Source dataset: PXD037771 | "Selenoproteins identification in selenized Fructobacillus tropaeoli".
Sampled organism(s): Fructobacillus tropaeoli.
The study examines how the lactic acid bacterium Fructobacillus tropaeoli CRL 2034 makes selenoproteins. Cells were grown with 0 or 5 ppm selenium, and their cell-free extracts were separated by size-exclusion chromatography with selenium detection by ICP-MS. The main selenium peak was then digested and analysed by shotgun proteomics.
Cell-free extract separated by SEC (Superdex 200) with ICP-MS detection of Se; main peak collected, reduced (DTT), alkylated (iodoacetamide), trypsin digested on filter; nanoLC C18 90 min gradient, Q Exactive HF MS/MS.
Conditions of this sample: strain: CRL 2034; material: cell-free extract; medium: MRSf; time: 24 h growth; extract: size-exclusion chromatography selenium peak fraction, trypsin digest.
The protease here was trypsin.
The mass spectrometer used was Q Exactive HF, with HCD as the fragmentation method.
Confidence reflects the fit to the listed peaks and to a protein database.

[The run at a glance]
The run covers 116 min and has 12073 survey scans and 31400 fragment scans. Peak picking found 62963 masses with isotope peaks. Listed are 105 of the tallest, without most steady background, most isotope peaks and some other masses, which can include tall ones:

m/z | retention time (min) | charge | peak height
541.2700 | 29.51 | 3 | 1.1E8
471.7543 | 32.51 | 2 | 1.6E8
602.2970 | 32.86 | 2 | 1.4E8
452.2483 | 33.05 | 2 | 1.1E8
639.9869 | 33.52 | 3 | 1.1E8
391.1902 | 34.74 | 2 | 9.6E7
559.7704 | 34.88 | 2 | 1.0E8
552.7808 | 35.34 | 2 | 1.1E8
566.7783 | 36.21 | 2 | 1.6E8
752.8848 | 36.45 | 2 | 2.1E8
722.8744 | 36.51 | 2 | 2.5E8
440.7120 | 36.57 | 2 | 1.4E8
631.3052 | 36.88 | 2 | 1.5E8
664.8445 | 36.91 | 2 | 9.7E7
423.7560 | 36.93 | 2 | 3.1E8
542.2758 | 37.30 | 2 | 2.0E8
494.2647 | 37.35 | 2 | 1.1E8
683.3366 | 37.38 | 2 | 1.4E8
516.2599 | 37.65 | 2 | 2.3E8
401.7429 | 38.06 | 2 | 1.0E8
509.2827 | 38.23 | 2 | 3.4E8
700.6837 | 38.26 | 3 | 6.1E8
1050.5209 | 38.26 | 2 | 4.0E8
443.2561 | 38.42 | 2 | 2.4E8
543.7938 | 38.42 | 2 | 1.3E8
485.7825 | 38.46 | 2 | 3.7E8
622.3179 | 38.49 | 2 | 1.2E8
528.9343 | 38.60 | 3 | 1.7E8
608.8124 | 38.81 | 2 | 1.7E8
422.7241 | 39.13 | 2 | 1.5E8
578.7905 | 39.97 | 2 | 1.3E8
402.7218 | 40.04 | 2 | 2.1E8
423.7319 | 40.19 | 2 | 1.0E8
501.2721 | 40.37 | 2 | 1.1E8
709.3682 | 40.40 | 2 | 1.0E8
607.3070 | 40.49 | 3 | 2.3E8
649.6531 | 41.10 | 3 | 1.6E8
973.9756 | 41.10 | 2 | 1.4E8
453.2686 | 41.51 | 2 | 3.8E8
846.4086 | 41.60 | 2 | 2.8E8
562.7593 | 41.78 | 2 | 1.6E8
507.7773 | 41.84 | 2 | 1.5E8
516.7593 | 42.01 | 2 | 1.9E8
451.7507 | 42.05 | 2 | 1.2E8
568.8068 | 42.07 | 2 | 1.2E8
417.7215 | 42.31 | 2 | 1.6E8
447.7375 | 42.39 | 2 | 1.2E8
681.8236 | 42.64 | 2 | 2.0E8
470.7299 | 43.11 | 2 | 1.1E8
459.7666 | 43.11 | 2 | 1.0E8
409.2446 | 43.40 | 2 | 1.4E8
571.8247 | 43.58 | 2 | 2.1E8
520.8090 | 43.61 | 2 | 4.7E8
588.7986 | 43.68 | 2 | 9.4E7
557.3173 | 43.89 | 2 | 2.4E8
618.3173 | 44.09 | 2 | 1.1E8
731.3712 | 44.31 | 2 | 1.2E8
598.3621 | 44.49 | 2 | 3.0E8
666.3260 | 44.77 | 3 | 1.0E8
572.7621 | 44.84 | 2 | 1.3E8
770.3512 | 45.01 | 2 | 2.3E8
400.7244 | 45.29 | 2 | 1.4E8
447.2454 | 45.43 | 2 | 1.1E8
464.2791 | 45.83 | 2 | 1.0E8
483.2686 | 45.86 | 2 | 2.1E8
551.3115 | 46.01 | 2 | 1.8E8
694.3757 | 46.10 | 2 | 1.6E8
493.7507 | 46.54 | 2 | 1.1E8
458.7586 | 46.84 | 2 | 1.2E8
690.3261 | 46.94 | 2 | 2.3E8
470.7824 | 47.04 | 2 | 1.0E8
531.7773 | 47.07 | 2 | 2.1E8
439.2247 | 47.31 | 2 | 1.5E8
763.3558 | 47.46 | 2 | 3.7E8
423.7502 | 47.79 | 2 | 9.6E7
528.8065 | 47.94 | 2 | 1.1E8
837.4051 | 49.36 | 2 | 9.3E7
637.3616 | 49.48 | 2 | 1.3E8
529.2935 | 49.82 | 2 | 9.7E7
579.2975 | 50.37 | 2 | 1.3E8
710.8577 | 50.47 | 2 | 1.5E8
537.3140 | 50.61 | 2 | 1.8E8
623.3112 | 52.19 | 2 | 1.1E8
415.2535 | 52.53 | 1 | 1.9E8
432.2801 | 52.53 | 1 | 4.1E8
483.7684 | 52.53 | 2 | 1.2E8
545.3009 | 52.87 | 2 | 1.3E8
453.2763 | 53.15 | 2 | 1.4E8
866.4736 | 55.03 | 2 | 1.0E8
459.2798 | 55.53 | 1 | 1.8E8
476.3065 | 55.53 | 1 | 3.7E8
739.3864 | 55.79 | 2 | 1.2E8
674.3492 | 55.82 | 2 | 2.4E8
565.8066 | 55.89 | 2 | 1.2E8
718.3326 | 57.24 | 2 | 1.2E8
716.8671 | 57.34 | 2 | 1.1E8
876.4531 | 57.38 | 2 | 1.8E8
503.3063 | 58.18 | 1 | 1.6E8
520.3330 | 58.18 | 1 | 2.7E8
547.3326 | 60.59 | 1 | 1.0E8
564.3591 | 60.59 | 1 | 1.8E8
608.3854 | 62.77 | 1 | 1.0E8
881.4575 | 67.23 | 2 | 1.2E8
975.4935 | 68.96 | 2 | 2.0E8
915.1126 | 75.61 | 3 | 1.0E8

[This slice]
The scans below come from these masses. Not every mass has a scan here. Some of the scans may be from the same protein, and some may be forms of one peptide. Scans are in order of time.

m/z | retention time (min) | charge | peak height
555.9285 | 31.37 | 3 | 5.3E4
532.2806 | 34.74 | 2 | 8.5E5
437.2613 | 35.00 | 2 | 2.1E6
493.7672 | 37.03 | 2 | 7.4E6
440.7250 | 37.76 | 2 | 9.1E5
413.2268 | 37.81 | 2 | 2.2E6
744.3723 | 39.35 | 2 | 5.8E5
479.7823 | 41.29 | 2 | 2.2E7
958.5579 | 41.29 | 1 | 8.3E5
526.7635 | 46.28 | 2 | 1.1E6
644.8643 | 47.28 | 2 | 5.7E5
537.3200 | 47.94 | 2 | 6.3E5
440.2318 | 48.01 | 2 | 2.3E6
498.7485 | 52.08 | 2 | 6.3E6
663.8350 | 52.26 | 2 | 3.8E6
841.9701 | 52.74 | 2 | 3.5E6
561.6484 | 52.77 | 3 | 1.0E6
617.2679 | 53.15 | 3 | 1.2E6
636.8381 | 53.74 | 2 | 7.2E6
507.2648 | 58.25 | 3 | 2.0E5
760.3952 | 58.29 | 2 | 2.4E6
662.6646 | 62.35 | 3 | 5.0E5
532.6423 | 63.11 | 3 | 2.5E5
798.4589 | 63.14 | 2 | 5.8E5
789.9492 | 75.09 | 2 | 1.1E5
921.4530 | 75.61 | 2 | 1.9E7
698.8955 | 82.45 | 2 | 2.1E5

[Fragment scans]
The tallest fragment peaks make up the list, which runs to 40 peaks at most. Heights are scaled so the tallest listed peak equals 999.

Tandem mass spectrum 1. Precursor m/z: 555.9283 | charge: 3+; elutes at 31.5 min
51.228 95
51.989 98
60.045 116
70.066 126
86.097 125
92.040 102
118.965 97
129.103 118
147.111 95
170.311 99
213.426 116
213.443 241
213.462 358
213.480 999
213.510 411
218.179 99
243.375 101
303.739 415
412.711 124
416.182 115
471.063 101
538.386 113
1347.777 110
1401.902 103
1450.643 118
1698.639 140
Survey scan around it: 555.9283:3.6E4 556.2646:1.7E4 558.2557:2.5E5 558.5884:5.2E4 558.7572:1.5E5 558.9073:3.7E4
Fragment assignments: no assignments
Rank 1: unknown

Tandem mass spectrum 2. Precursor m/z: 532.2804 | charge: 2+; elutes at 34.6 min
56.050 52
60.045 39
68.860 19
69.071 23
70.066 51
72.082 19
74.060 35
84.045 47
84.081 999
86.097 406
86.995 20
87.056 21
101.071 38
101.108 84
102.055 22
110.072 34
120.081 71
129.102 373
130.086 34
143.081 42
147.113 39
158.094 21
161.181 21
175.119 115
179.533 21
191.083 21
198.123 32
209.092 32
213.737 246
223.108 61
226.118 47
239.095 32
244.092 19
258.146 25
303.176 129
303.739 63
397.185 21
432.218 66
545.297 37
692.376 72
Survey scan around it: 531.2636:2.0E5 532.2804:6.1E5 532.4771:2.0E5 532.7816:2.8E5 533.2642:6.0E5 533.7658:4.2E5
Fragment assignments:
imm(E-H2O) 84.045
imm(K-NH3) 84.081
imm(L/I) 86.097
imm(N) 87.056
imm(Q) 101.071
a1 101.108
imm(E) 102.055
imm(F) 120.081
y1-NH3 158.094
y1 175.119
b2-NH3 226.118
y2 303.176
y3 432.218
y4 545.297
y5 692.376
Rank 1: KNEFIEQR - very strong, 99%
From: Large-conductance mechanosensitive channel (mscL1, A0A3F3H0S4)

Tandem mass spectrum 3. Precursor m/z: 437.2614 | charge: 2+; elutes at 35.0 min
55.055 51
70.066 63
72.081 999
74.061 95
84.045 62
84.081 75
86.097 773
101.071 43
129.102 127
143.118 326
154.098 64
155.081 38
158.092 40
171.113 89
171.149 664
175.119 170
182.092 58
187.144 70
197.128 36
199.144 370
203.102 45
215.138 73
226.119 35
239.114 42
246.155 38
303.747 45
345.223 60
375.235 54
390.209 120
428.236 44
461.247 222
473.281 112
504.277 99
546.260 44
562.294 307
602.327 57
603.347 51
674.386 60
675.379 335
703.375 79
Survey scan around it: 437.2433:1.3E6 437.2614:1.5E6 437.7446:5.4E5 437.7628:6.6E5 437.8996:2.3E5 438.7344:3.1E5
Fragment assignments:
imm(V) 72.081
imm(T) 74.061
imm(L/I) 86.097
y1-NH3 158.092
a2 171.149
y1 175.119
internal IT-CO 187.144
internal IT-H2O 197.128
b2 199.144
internal IT 215.138
y4 390.209
y5 461.247
y6 562.294
y7 675.379
Rank 1: VVITAGGTR - very strong, 99%
From: Coenzyme A biosynthesis bifunctional protein CoaBC (coaBC, A0ABM9MSA5)

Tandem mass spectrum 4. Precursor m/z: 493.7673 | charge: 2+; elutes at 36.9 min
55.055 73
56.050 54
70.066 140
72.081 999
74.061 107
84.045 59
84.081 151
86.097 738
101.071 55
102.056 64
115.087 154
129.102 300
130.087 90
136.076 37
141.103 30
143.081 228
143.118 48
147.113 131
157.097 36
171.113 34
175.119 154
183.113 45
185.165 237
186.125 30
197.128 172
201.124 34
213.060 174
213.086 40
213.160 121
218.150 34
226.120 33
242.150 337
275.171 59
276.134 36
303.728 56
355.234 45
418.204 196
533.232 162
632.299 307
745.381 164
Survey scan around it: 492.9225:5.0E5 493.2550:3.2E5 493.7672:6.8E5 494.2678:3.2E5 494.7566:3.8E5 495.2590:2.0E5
Fragment assignments:
imm(V) 72.081
imm(Q-NH3) 84.045
imm(L/I) 86.097
imm(Q) 101.071
a2 115.087
b2 143.081
internal AV-CO 143.118
internal AV 171.113
y1 175.119
internal VL-CO 185.165
internal VL 213.160
b3 242.150
b4 355.234
y3 418.204
y4 533.232
y5 632.299
y6 745.381
Rank 1: AAVLVDQDR - very strong, 99%
From: Inosine-uridine nucleoside N-ribohydrolase (URH1) (FTRO_0080250, A0A3F3H2G3)

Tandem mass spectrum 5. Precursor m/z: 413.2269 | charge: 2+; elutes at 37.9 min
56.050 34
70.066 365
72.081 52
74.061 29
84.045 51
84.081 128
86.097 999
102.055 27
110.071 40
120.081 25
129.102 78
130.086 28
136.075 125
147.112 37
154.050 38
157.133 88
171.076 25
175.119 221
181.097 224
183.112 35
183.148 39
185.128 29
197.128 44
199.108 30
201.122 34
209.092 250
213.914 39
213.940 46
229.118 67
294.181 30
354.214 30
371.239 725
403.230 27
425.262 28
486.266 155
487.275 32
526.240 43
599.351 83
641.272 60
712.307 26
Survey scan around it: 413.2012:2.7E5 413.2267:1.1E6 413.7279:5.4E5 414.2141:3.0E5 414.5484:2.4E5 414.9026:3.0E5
Fragment assignments:
imm(P) 70.066
imm(V) 72.081
imm(E-H2O) 84.045
imm(L/I) 86.097
a1 102.055
y1 175.119
internal PV 197.128
a2 199.108
internal ID-CO 201.122
b2-H2O 209.092
internal ID 229.118
y3-NH3 354.214
y3 371.239
y4 486.266
y5 599.351
Rank 1: EPIDPVR - very strong, 98%
From: Coenzyme A biosynthesis bifunctional protein CoaBC (coaBC, A0ABM9MSA5)

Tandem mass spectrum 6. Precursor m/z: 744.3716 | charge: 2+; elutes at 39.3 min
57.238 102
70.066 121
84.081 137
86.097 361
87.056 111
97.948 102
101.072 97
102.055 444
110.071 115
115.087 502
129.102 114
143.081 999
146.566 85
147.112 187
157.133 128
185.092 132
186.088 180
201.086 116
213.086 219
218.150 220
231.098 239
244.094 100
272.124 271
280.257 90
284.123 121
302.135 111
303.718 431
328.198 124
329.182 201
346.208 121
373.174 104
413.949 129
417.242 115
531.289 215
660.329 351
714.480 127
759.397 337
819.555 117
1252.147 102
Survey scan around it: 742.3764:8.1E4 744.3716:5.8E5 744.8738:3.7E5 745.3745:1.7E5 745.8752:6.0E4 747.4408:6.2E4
Fragment assignments:
imm(K-NH3) 84.081
imm(L/I) 86.097
imm(N) 87.056
imm(Q) 101.072
imm(E) 102.055
a2 115.087
y1-H2O 129.102
b2 143.081
y1 147.112
internal NA 186.088
internal AE 201.086
internal ET-H2O 213.086
y2 218.150
internal ET 231.098
internal EN 244.094
b3 272.124
internal AET-H2O 284.123
internal AET 302.135
y3-H2O 328.198
y3-NH3 329.182
y3 346.208
b4 373.174
y4 417.242
y5 531.289
y6 660.329
y7 759.397
Rank 1: AAETENLVENAQAK - very strong, 99%
From: Coenzyme A biosynthesis bifunctional protein CoaBC (coaBC, A0ABM9MSA5)

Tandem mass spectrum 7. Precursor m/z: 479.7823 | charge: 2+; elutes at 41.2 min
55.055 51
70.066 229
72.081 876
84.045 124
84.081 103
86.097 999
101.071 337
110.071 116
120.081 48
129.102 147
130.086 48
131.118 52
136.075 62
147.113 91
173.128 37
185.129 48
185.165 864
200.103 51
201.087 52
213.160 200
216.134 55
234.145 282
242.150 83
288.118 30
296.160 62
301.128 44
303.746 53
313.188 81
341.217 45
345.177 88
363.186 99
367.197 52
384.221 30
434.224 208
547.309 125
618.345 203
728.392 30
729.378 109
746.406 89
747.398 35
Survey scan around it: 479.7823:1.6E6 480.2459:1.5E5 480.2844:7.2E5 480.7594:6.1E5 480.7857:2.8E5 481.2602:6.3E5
Fragment assignments:
imm(V) 72.081
imm(E-H2O) 84.045
imm(K-NH3) 84.081
imm(L/I) 86.097
imm(Q) 101.071
y1-H2O 129.102
y1-NH3 130.086
y1 147.113
internal AL 185.129
a2 185.165
internal QA 200.103
internal AE 201.087
b2 213.160
y2-H2O 216.134
y2 234.145
internal LQ 242.150
internal AES 288.118
internal LQA 313.188
b3 341.217
y3-H2O 345.177
y3 363.186
internal QALA 384.221
y4 434.224
y5 547.309
y6 618.345
y7-H2O 728.392
y7-NH3 729.378
y7 746.406
Rank 1: VLQALAESK - very strong, 99%
From: Large-conductance mechanosensitive channel (mscL1, A0A3F3H0S4)

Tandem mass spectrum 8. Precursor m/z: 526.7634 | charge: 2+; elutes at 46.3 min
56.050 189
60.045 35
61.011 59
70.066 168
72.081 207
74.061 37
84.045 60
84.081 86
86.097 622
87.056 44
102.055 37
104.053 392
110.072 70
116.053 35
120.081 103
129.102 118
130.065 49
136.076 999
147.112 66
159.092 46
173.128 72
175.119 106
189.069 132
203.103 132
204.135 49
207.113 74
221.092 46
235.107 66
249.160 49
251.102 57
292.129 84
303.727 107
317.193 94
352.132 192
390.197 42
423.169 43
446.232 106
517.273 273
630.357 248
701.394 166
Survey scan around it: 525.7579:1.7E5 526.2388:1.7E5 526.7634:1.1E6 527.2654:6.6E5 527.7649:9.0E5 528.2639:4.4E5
Fragment assignments:
imm(E-H2O) 84.045
imm(L/I) 86.097
imm(E) 102.055
imm(M) 104.053
imm(Y) 136.076
y1 175.119
b2 189.069
internal YA-CO 207.113
internal GY 221.092
internal YA 235.107
internal GYA 292.129
y3 317.193
b3 352.132
b4 423.169
y4 446.232
y5 517.273
y6 630.357
y7 701.394
Rank 1: MGYALAEAAR - very strong, 99%
From: Coenzyme A biosynthesis bifunctional protein CoaBC (coaBC, A0ABM9MSA5)

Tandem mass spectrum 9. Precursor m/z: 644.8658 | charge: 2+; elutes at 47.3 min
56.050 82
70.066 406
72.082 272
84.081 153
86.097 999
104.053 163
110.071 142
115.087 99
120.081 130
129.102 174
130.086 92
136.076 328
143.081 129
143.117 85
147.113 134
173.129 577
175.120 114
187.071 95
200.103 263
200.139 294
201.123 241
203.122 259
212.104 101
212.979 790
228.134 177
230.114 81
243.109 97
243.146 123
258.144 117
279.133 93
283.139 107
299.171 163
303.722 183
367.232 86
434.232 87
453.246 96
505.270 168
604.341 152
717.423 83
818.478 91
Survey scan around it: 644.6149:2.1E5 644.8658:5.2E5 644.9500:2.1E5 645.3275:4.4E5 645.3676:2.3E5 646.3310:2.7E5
Fragment assignments:
imm(V) 72.082
imm(L/I) 86.097
a2 115.087
b2 143.081
y1 175.120
b3 200.103
internal GAT-H2O 212.104
internal GAT 230.114
y4 434.232
b6-H2O 453.246
y5 505.270
y6 604.341
y7 717.423
y8 818.478
Rank 1: AAGATVTLVAATSR - very strong, 99%
From: Coenzyme A biosynthesis bifunctional protein CoaBC (coaBC, A0ABM9MSA5)

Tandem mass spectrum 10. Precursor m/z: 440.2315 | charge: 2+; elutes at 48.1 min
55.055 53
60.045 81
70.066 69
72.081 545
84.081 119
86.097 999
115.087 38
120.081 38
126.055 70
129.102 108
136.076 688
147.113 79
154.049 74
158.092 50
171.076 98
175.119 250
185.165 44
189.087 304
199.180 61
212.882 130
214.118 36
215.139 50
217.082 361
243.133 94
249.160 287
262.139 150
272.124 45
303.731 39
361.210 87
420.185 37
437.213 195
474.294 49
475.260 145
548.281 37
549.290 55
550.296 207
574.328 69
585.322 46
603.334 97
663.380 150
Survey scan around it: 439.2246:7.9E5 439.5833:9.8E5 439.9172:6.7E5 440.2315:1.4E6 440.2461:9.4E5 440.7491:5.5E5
Fragment assignments:
a1 60.045
imm(L/I) 86.097
imm(F) 120.081
y1-NH3 158.092
y1 175.119
a2 189.087
internal EI-CO 215.139
b2 217.082
internal EI 243.133
y3-NH3 420.185
y3 437.213
y4 550.296
y5 663.380
Rank 1: SEIIFDR - very strong, 98%
From: I kappa B kinase complex, IKAP component (FTRO_0070230, A0A3F3H4L2)

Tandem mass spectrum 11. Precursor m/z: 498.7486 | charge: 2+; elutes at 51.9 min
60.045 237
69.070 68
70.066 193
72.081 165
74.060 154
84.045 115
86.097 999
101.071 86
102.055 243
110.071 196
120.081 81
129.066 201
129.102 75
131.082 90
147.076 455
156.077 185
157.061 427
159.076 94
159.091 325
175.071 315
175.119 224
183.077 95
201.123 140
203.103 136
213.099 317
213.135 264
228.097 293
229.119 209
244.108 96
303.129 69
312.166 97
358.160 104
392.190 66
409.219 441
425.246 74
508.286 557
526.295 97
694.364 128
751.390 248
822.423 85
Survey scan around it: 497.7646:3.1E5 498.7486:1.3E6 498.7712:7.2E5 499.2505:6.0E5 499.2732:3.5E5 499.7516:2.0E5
Fragment assignments:
a1 60.045
imm(V) 72.081
internal AG-CO 101.071
imm(F) 120.081
internal AG 129.066
internal SA-CO 131.082
a2 147.076
b2-H2O 157.061
internal SA 159.076
imm(W) 159.091
b2 175.071
y1 175.119
b3-H2O 228.097
internal GW 244.108
b4 303.129
y3-NH3 392.190
y3 409.219
y4 508.286
y5 694.364
y6 751.390
y7 822.423
Rank 1: SSAGWVSFR - very strong, 99%
From: Large-conductance mechanosensitive channel (mscL1, A0A3F3H0S4)

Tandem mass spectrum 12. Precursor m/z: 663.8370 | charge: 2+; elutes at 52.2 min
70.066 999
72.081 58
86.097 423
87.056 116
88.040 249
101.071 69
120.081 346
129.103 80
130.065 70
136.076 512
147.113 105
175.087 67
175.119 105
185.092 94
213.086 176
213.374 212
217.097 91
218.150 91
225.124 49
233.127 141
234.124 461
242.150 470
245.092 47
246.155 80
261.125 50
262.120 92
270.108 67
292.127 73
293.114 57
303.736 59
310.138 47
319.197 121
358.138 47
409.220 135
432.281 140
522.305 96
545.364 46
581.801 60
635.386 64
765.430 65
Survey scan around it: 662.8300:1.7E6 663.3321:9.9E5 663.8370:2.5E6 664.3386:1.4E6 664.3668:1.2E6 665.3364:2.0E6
Fragment assignments:
imm(L/I) 86.097
a1 87.056
imm(D) 88.040
imm(Q) 101.071
imm(F) 120.081
y1-H2O 129.103
imm(Y) 136.076
y1 147.113
y2 218.150
a2 234.124
b2-NH3 245.092
b2 262.120
y3 319.197
internal NDQ 358.138
y4 432.281
y5 545.364
Rank 1: NFNDQYILTAK - very strong, 99%
From: NrdF-interacting activator of class Ib ribonucleotide reductase (NrdI) (FTRO_0060900, A0A3F3H0H1)

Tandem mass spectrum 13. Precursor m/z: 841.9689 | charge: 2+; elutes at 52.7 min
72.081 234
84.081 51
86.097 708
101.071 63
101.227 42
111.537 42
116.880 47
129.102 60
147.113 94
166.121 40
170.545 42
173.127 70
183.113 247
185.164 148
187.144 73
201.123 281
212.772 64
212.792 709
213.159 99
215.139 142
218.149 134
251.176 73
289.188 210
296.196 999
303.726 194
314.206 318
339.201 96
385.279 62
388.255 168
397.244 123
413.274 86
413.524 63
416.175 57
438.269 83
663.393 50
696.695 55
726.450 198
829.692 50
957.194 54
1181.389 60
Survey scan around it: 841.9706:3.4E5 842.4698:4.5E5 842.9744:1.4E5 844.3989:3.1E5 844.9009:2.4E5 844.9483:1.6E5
Fragment assignments:
imm(V) 72.081
imm(K-NH3) 84.081
imm(L/I) 86.097
imm(Q) 101.071
y1-H2O 129.102
y1 147.113
a2 173.127
b2-H2O 183.113
internal LV-CO 185.164
internal TL-CO 187.144
b2 201.123
internal LV 213.159
internal TL 215.139
y2 218.149
y3 289.188
b3-H2O 296.196
b3 314.206
internal PIQ 339.201
a4 385.279
y4 388.255
b4 413.274
internal TADQ 416.175
internal PIQV 438.269
y7 726.450
Rank 1: VTLVTADQEPIQVAAK - very strong, 99%
From: Coenzyme A biosynthesis bifunctional protein CoaBC (coaBC, A0ABM9MSA5)

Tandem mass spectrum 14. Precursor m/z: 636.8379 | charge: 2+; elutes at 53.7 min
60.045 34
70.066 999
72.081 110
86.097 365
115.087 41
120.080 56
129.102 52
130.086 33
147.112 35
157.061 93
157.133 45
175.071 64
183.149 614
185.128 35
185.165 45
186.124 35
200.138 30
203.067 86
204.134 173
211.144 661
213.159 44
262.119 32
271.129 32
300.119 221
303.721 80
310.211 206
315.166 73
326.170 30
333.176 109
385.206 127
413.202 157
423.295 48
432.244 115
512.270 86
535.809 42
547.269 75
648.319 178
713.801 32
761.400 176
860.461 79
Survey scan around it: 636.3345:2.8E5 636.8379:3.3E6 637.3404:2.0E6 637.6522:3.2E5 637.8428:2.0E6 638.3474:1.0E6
Fragment assignments: no assignments
Rank 1: unidentified

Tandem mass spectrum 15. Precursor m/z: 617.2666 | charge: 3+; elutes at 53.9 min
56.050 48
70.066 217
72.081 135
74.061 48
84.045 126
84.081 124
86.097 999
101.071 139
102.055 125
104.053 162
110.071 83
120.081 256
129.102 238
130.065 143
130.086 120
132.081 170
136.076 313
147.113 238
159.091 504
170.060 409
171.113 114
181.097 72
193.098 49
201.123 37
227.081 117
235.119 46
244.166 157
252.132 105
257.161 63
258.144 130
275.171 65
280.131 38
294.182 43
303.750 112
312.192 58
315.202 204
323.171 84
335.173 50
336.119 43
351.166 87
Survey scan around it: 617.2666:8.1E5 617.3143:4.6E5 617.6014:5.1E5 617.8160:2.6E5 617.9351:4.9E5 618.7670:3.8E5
Fragment assignments:
imm(P) 70.066
y1++ 74.061
imm(E-H2O) 84.045
imm(K-NH3) 84.081
imm(L/I) 86.097
imm(Q) 101.071
imm(E) 102.055
imm(M) 104.053
imm(H) 110.071
y1-H2O 129.102
y1-NH3 130.086
imm(Y) 136.076
y1 147.113
imm(W) 159.091
internal PH 235.119
y2-H2O 257.161
y2-NH3 258.144
y2 275.171
internal GYD 336.119
Rank 1: WGYDEPHEDMMALQK - weak, 60% or something unlisted - weak, 40%
From: Large-conductance mechanosensitive channel (mscL1, A0A3F3H0S4), if the peptide is right

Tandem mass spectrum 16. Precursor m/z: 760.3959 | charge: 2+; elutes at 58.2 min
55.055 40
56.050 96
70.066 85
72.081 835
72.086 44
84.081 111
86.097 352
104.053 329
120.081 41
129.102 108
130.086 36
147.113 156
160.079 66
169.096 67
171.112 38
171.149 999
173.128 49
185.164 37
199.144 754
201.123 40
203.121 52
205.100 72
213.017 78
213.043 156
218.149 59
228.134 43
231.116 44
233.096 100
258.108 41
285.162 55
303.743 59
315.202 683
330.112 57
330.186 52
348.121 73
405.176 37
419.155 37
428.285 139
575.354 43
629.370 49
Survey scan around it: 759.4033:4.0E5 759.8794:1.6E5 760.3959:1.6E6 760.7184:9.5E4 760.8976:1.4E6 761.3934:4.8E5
Fragment assignments:
imm(P) 70.066
imm(V) 72.081
imm(K-NH3) 84.081
imm(L/I) 86.097
imm(M) 104.053
imm(F) 120.081
y1-H2O 129.102
y1-NH3 130.086
y1 147.113
internal PA 169.096
a2 171.149
b2 199.144
y2-NH3 201.123
internal VM-CO 203.121
internal MT-CO 205.100
y2 218.149
internal VM 231.116
internal MT 233.096
internal QE 258.108
y3 315.202
internal MTD-H2O 330.112
b3 330.186
internal MTD 348.121
internal QEF 405.176
y4 428.285
y5 575.354
Rank 1: VVMTDAAQEFLPAK - very strong, 99%
From: Coenzyme A biosynthesis bifunctional protein CoaBC (coaBC, A0ABM9MSA5)

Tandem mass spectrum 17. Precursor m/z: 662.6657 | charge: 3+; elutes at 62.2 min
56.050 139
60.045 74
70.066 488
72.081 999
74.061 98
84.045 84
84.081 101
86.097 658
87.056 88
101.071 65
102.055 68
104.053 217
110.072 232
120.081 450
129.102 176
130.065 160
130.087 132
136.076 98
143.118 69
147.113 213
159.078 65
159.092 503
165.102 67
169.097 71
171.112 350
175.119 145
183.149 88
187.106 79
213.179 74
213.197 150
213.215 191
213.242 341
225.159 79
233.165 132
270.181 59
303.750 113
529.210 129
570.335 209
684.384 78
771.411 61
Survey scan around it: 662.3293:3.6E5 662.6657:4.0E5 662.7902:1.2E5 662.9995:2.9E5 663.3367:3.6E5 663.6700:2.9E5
Fragment assignments:
imm(S) 60.045
imm(P) 70.066
imm(V) 72.081
imm(Q-NH3) 84.045
imm(N) 87.056
imm(Q) 101.071
imm(M) 104.053
a2 143.118
imm(W) 159.092
internal PA 169.097
b2 171.112
y1 175.119
b3 270.181
internal PAMND 529.210
y5 570.335
y6 684.384
y7 771.411
Rank 1: VAVPAMNDVMWSNPAVQR with an M+1 precursor - moderate, 80% or something unlisted - very weak, 20%
From: a variant or close relative of Coenzyme A biosynthesis bifunctional protein CoaBC (coaBC, A0ABM9MSA5), if the peptide is right

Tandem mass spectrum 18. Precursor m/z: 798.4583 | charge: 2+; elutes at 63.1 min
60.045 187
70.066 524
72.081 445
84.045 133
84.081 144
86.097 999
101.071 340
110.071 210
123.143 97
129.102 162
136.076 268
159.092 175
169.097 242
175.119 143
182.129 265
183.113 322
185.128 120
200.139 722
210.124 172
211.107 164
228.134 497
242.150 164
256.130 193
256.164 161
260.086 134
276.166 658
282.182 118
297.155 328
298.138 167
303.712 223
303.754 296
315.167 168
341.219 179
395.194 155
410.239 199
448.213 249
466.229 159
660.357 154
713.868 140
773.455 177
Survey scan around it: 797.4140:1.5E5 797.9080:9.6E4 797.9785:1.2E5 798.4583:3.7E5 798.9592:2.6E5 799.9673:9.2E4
Fragment assignments:
imm(S) 60.045
imm(P) 70.066
imm(V) 72.081
imm(Q-NH3) 84.045
imm(L/I) 86.097
a1 101.071
internal PA 169.097
y1 175.119
internal AI 185.128
a2 200.139
b2-H2O 210.124
b2-NH3 211.107
b2 228.134
internal IQ 242.150
internal SPA 256.130
y2 276.166
internal PAI 282.182
b3-H2O 297.155
b3-NH3 298.138
b3 315.167
internal IQV 341.219
b4-NH3 395.194
internal PAIQ 410.239
y4 448.213
b5-NH3 466.229
y6 660.357
y7 773.455
Rank 1: QVSPAIQVILVGDTR - very strong, 99%
From: Coenzyme A biosynthesis bifunctional protein CoaBC (coaBC, A0ABM9MSA5)

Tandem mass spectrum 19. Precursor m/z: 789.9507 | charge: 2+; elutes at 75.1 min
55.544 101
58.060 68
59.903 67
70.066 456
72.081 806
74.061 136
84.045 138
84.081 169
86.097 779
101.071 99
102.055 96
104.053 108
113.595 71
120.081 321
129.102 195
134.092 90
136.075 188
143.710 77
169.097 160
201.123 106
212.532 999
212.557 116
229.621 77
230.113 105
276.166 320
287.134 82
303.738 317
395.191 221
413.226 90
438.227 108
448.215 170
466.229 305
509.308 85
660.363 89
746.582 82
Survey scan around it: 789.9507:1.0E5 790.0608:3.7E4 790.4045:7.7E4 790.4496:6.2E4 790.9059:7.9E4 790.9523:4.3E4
Compared with scan 18, this peptide measures about 17.02 Da lighter. Shared peaks include that scan's y2, y4 and y6.
Fragment assignments:
imm(P) 70.066
imm(V) 72.081
imm(T) 74.061
a1 84.045
imm(L/I) 86.097
imm(Q) 101.071
internal PA 169.097
y2 276.166
b4 395.191
y4 448.215
b5 466.229
internal PAIQV 509.308
y6 660.363
Rank 1: [Gln->pyro-Glu]-QVSPAIQVILVGDTR - strong, 90%
From: Coenzyme A biosynthesis bifunctional protein CoaBC (coaBC, A0ABM9MSA5)

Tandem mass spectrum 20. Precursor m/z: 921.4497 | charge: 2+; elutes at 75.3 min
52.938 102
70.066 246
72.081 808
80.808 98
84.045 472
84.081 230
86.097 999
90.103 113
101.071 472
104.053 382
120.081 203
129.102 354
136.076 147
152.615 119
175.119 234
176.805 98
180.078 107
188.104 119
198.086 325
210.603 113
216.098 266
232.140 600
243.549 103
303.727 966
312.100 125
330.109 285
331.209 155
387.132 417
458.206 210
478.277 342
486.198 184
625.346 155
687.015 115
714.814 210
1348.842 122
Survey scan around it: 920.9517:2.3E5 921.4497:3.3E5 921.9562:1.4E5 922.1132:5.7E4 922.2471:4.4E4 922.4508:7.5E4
Fragment assignments:
imm(V) 72.081
imm(E-H2O) 84.045
imm(L/I) 86.097
a1 101.071
imm(M) 104.053
imm(F) 120.081
y1 175.119
a2 188.104
b2-H2O 198.086
b2 216.098
y2 232.140
b3-NH3 330.109
y3 331.209
b4-NH3 387.132
y4 478.277
b5-NH3 486.198
y5 625.346
Rank 1: QSMGVDEIENLFFVGR with an M+1 precursor - strong, 90%
From: I kappa B kinase complex, IKAP component (FTRO_0070230, A0A3F3H4L2)

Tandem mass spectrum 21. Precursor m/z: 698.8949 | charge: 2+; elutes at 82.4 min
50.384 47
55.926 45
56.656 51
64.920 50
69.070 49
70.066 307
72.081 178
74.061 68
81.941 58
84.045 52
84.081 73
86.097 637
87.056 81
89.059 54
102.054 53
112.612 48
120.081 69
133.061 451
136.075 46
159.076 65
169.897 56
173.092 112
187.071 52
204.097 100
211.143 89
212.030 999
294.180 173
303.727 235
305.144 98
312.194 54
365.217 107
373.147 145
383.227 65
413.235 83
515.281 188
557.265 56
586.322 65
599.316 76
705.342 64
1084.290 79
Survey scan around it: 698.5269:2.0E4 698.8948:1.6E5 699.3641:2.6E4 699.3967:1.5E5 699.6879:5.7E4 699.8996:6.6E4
Fragment assignments:
imm(P) 70.066
imm(V) 72.081
imm(T) 74.061
imm(L/I) 86.097
imm(N) 87.056
y1 133.061
internal TA 173.092
y2-NH3 187.071
y2 204.097
internal PL 211.143
y3 305.144
b3 373.147
internal APLT 383.227
y5 515.281
y6 586.322
b5 599.316
Rank 1: WADLIVLAPLTAN - very strong, 99%
From: Coenzyme A biosynthesis bifunctional protein CoaBC (coaBC, A0ABM9MSA5)

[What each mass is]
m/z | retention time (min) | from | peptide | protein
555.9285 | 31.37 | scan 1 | no label | -
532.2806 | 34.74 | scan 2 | KNEFIEQR | mscL1
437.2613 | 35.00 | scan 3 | VVITAGGTR | coaBC
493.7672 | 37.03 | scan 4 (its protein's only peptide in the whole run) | AAVLVDQDR | Inosine-uridine nucleoside N-ribohydrolase (URH1) (A0A3F3H2G3) (rests on one peptide)
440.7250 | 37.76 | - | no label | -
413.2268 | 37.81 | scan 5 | EPIDPVR | coaBC
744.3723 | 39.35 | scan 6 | AAETENLVENAQAK | coaBC
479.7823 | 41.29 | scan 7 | VLQALAESK | mscL1
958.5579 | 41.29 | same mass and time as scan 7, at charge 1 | VLQALAESK | mscL1
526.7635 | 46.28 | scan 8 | MGYALAEAAR | coaBC
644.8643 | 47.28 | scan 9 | AAGATVTLVAATSR | coaBC
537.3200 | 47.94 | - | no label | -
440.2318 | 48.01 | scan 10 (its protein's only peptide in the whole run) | SEIIFDR | I kappa B kinase complex, IKAP component (A0A3F3H4L2) (rests on one peptide)
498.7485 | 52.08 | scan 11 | SSAGWVSFR | mscL1
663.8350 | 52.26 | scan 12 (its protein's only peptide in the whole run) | NFNDQYILTAK | NrdF-interacting activator of class Ib ribonucleotide reductase (NrdI) (A0A3F3H0H1) (rests on one peptide)
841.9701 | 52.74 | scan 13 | VTLVTADQEPIQVAAK | coaBC
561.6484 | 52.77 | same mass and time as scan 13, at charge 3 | VTLVTADQEPIQVAAK | coaBC
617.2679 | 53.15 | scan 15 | WGYDEPHEDMMALQK (uncertain) | mscL1, if the peptide is right
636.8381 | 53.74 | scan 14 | no label | -
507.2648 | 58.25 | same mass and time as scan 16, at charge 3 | VVMTDAAQEFLPAK | coaBC
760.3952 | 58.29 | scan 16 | VVMTDAAQEFLPAK | coaBC
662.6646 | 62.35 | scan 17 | VAVPAMNDVMWSNPAVQR with an M+1 precursor (uncertain) | a variant or close relative of coaBC, if the peptide is right
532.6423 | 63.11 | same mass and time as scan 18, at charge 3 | QVSPAIQVILVGDTR | coaBC
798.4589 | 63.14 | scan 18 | QVSPAIQVILVGDTR | coaBC
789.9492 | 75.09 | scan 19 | [Gln->pyro-Glu]-QVSPAIQVILVGDTR | coaBC
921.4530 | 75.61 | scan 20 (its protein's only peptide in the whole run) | QSMGVDEIENLFFVGR with an M+1 precursor | I kappa B kinase complex, IKAP component (A0A3F3H4L2) (rests on one peptide)
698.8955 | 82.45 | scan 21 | WADLIVLAPLTAN | coaBC

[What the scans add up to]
- Scans 2, 7 and 11: 3 peptides of Large-conductance mechanosensitive channel (mscL1, A0A3F3H0S4). These scans cover residues 7-14, 21-29 and 157-165 of its 168 residues. Scan 15 may belong here too.
- Scans 3, 5, 6, 8, 9, 13, 16, 18, 19 and 21: 9 peptides of Coenzyme A biosynthesis bifunctional protein CoaBC (coaBC, A0ABM9MSA5). These scans cover residues 39-52, 83-95, 201-216, 226-264, 335-348 and 376-391 of its 410 residues. Scan 17 may belong here too.
- Scans 10 and 20: 2 peptides of I kappa B kinase complex, IKAP component (FTRO_0070230, A0A3F3H4L2). These scans cover residues 25-40 and 65-71 of its 100 residues.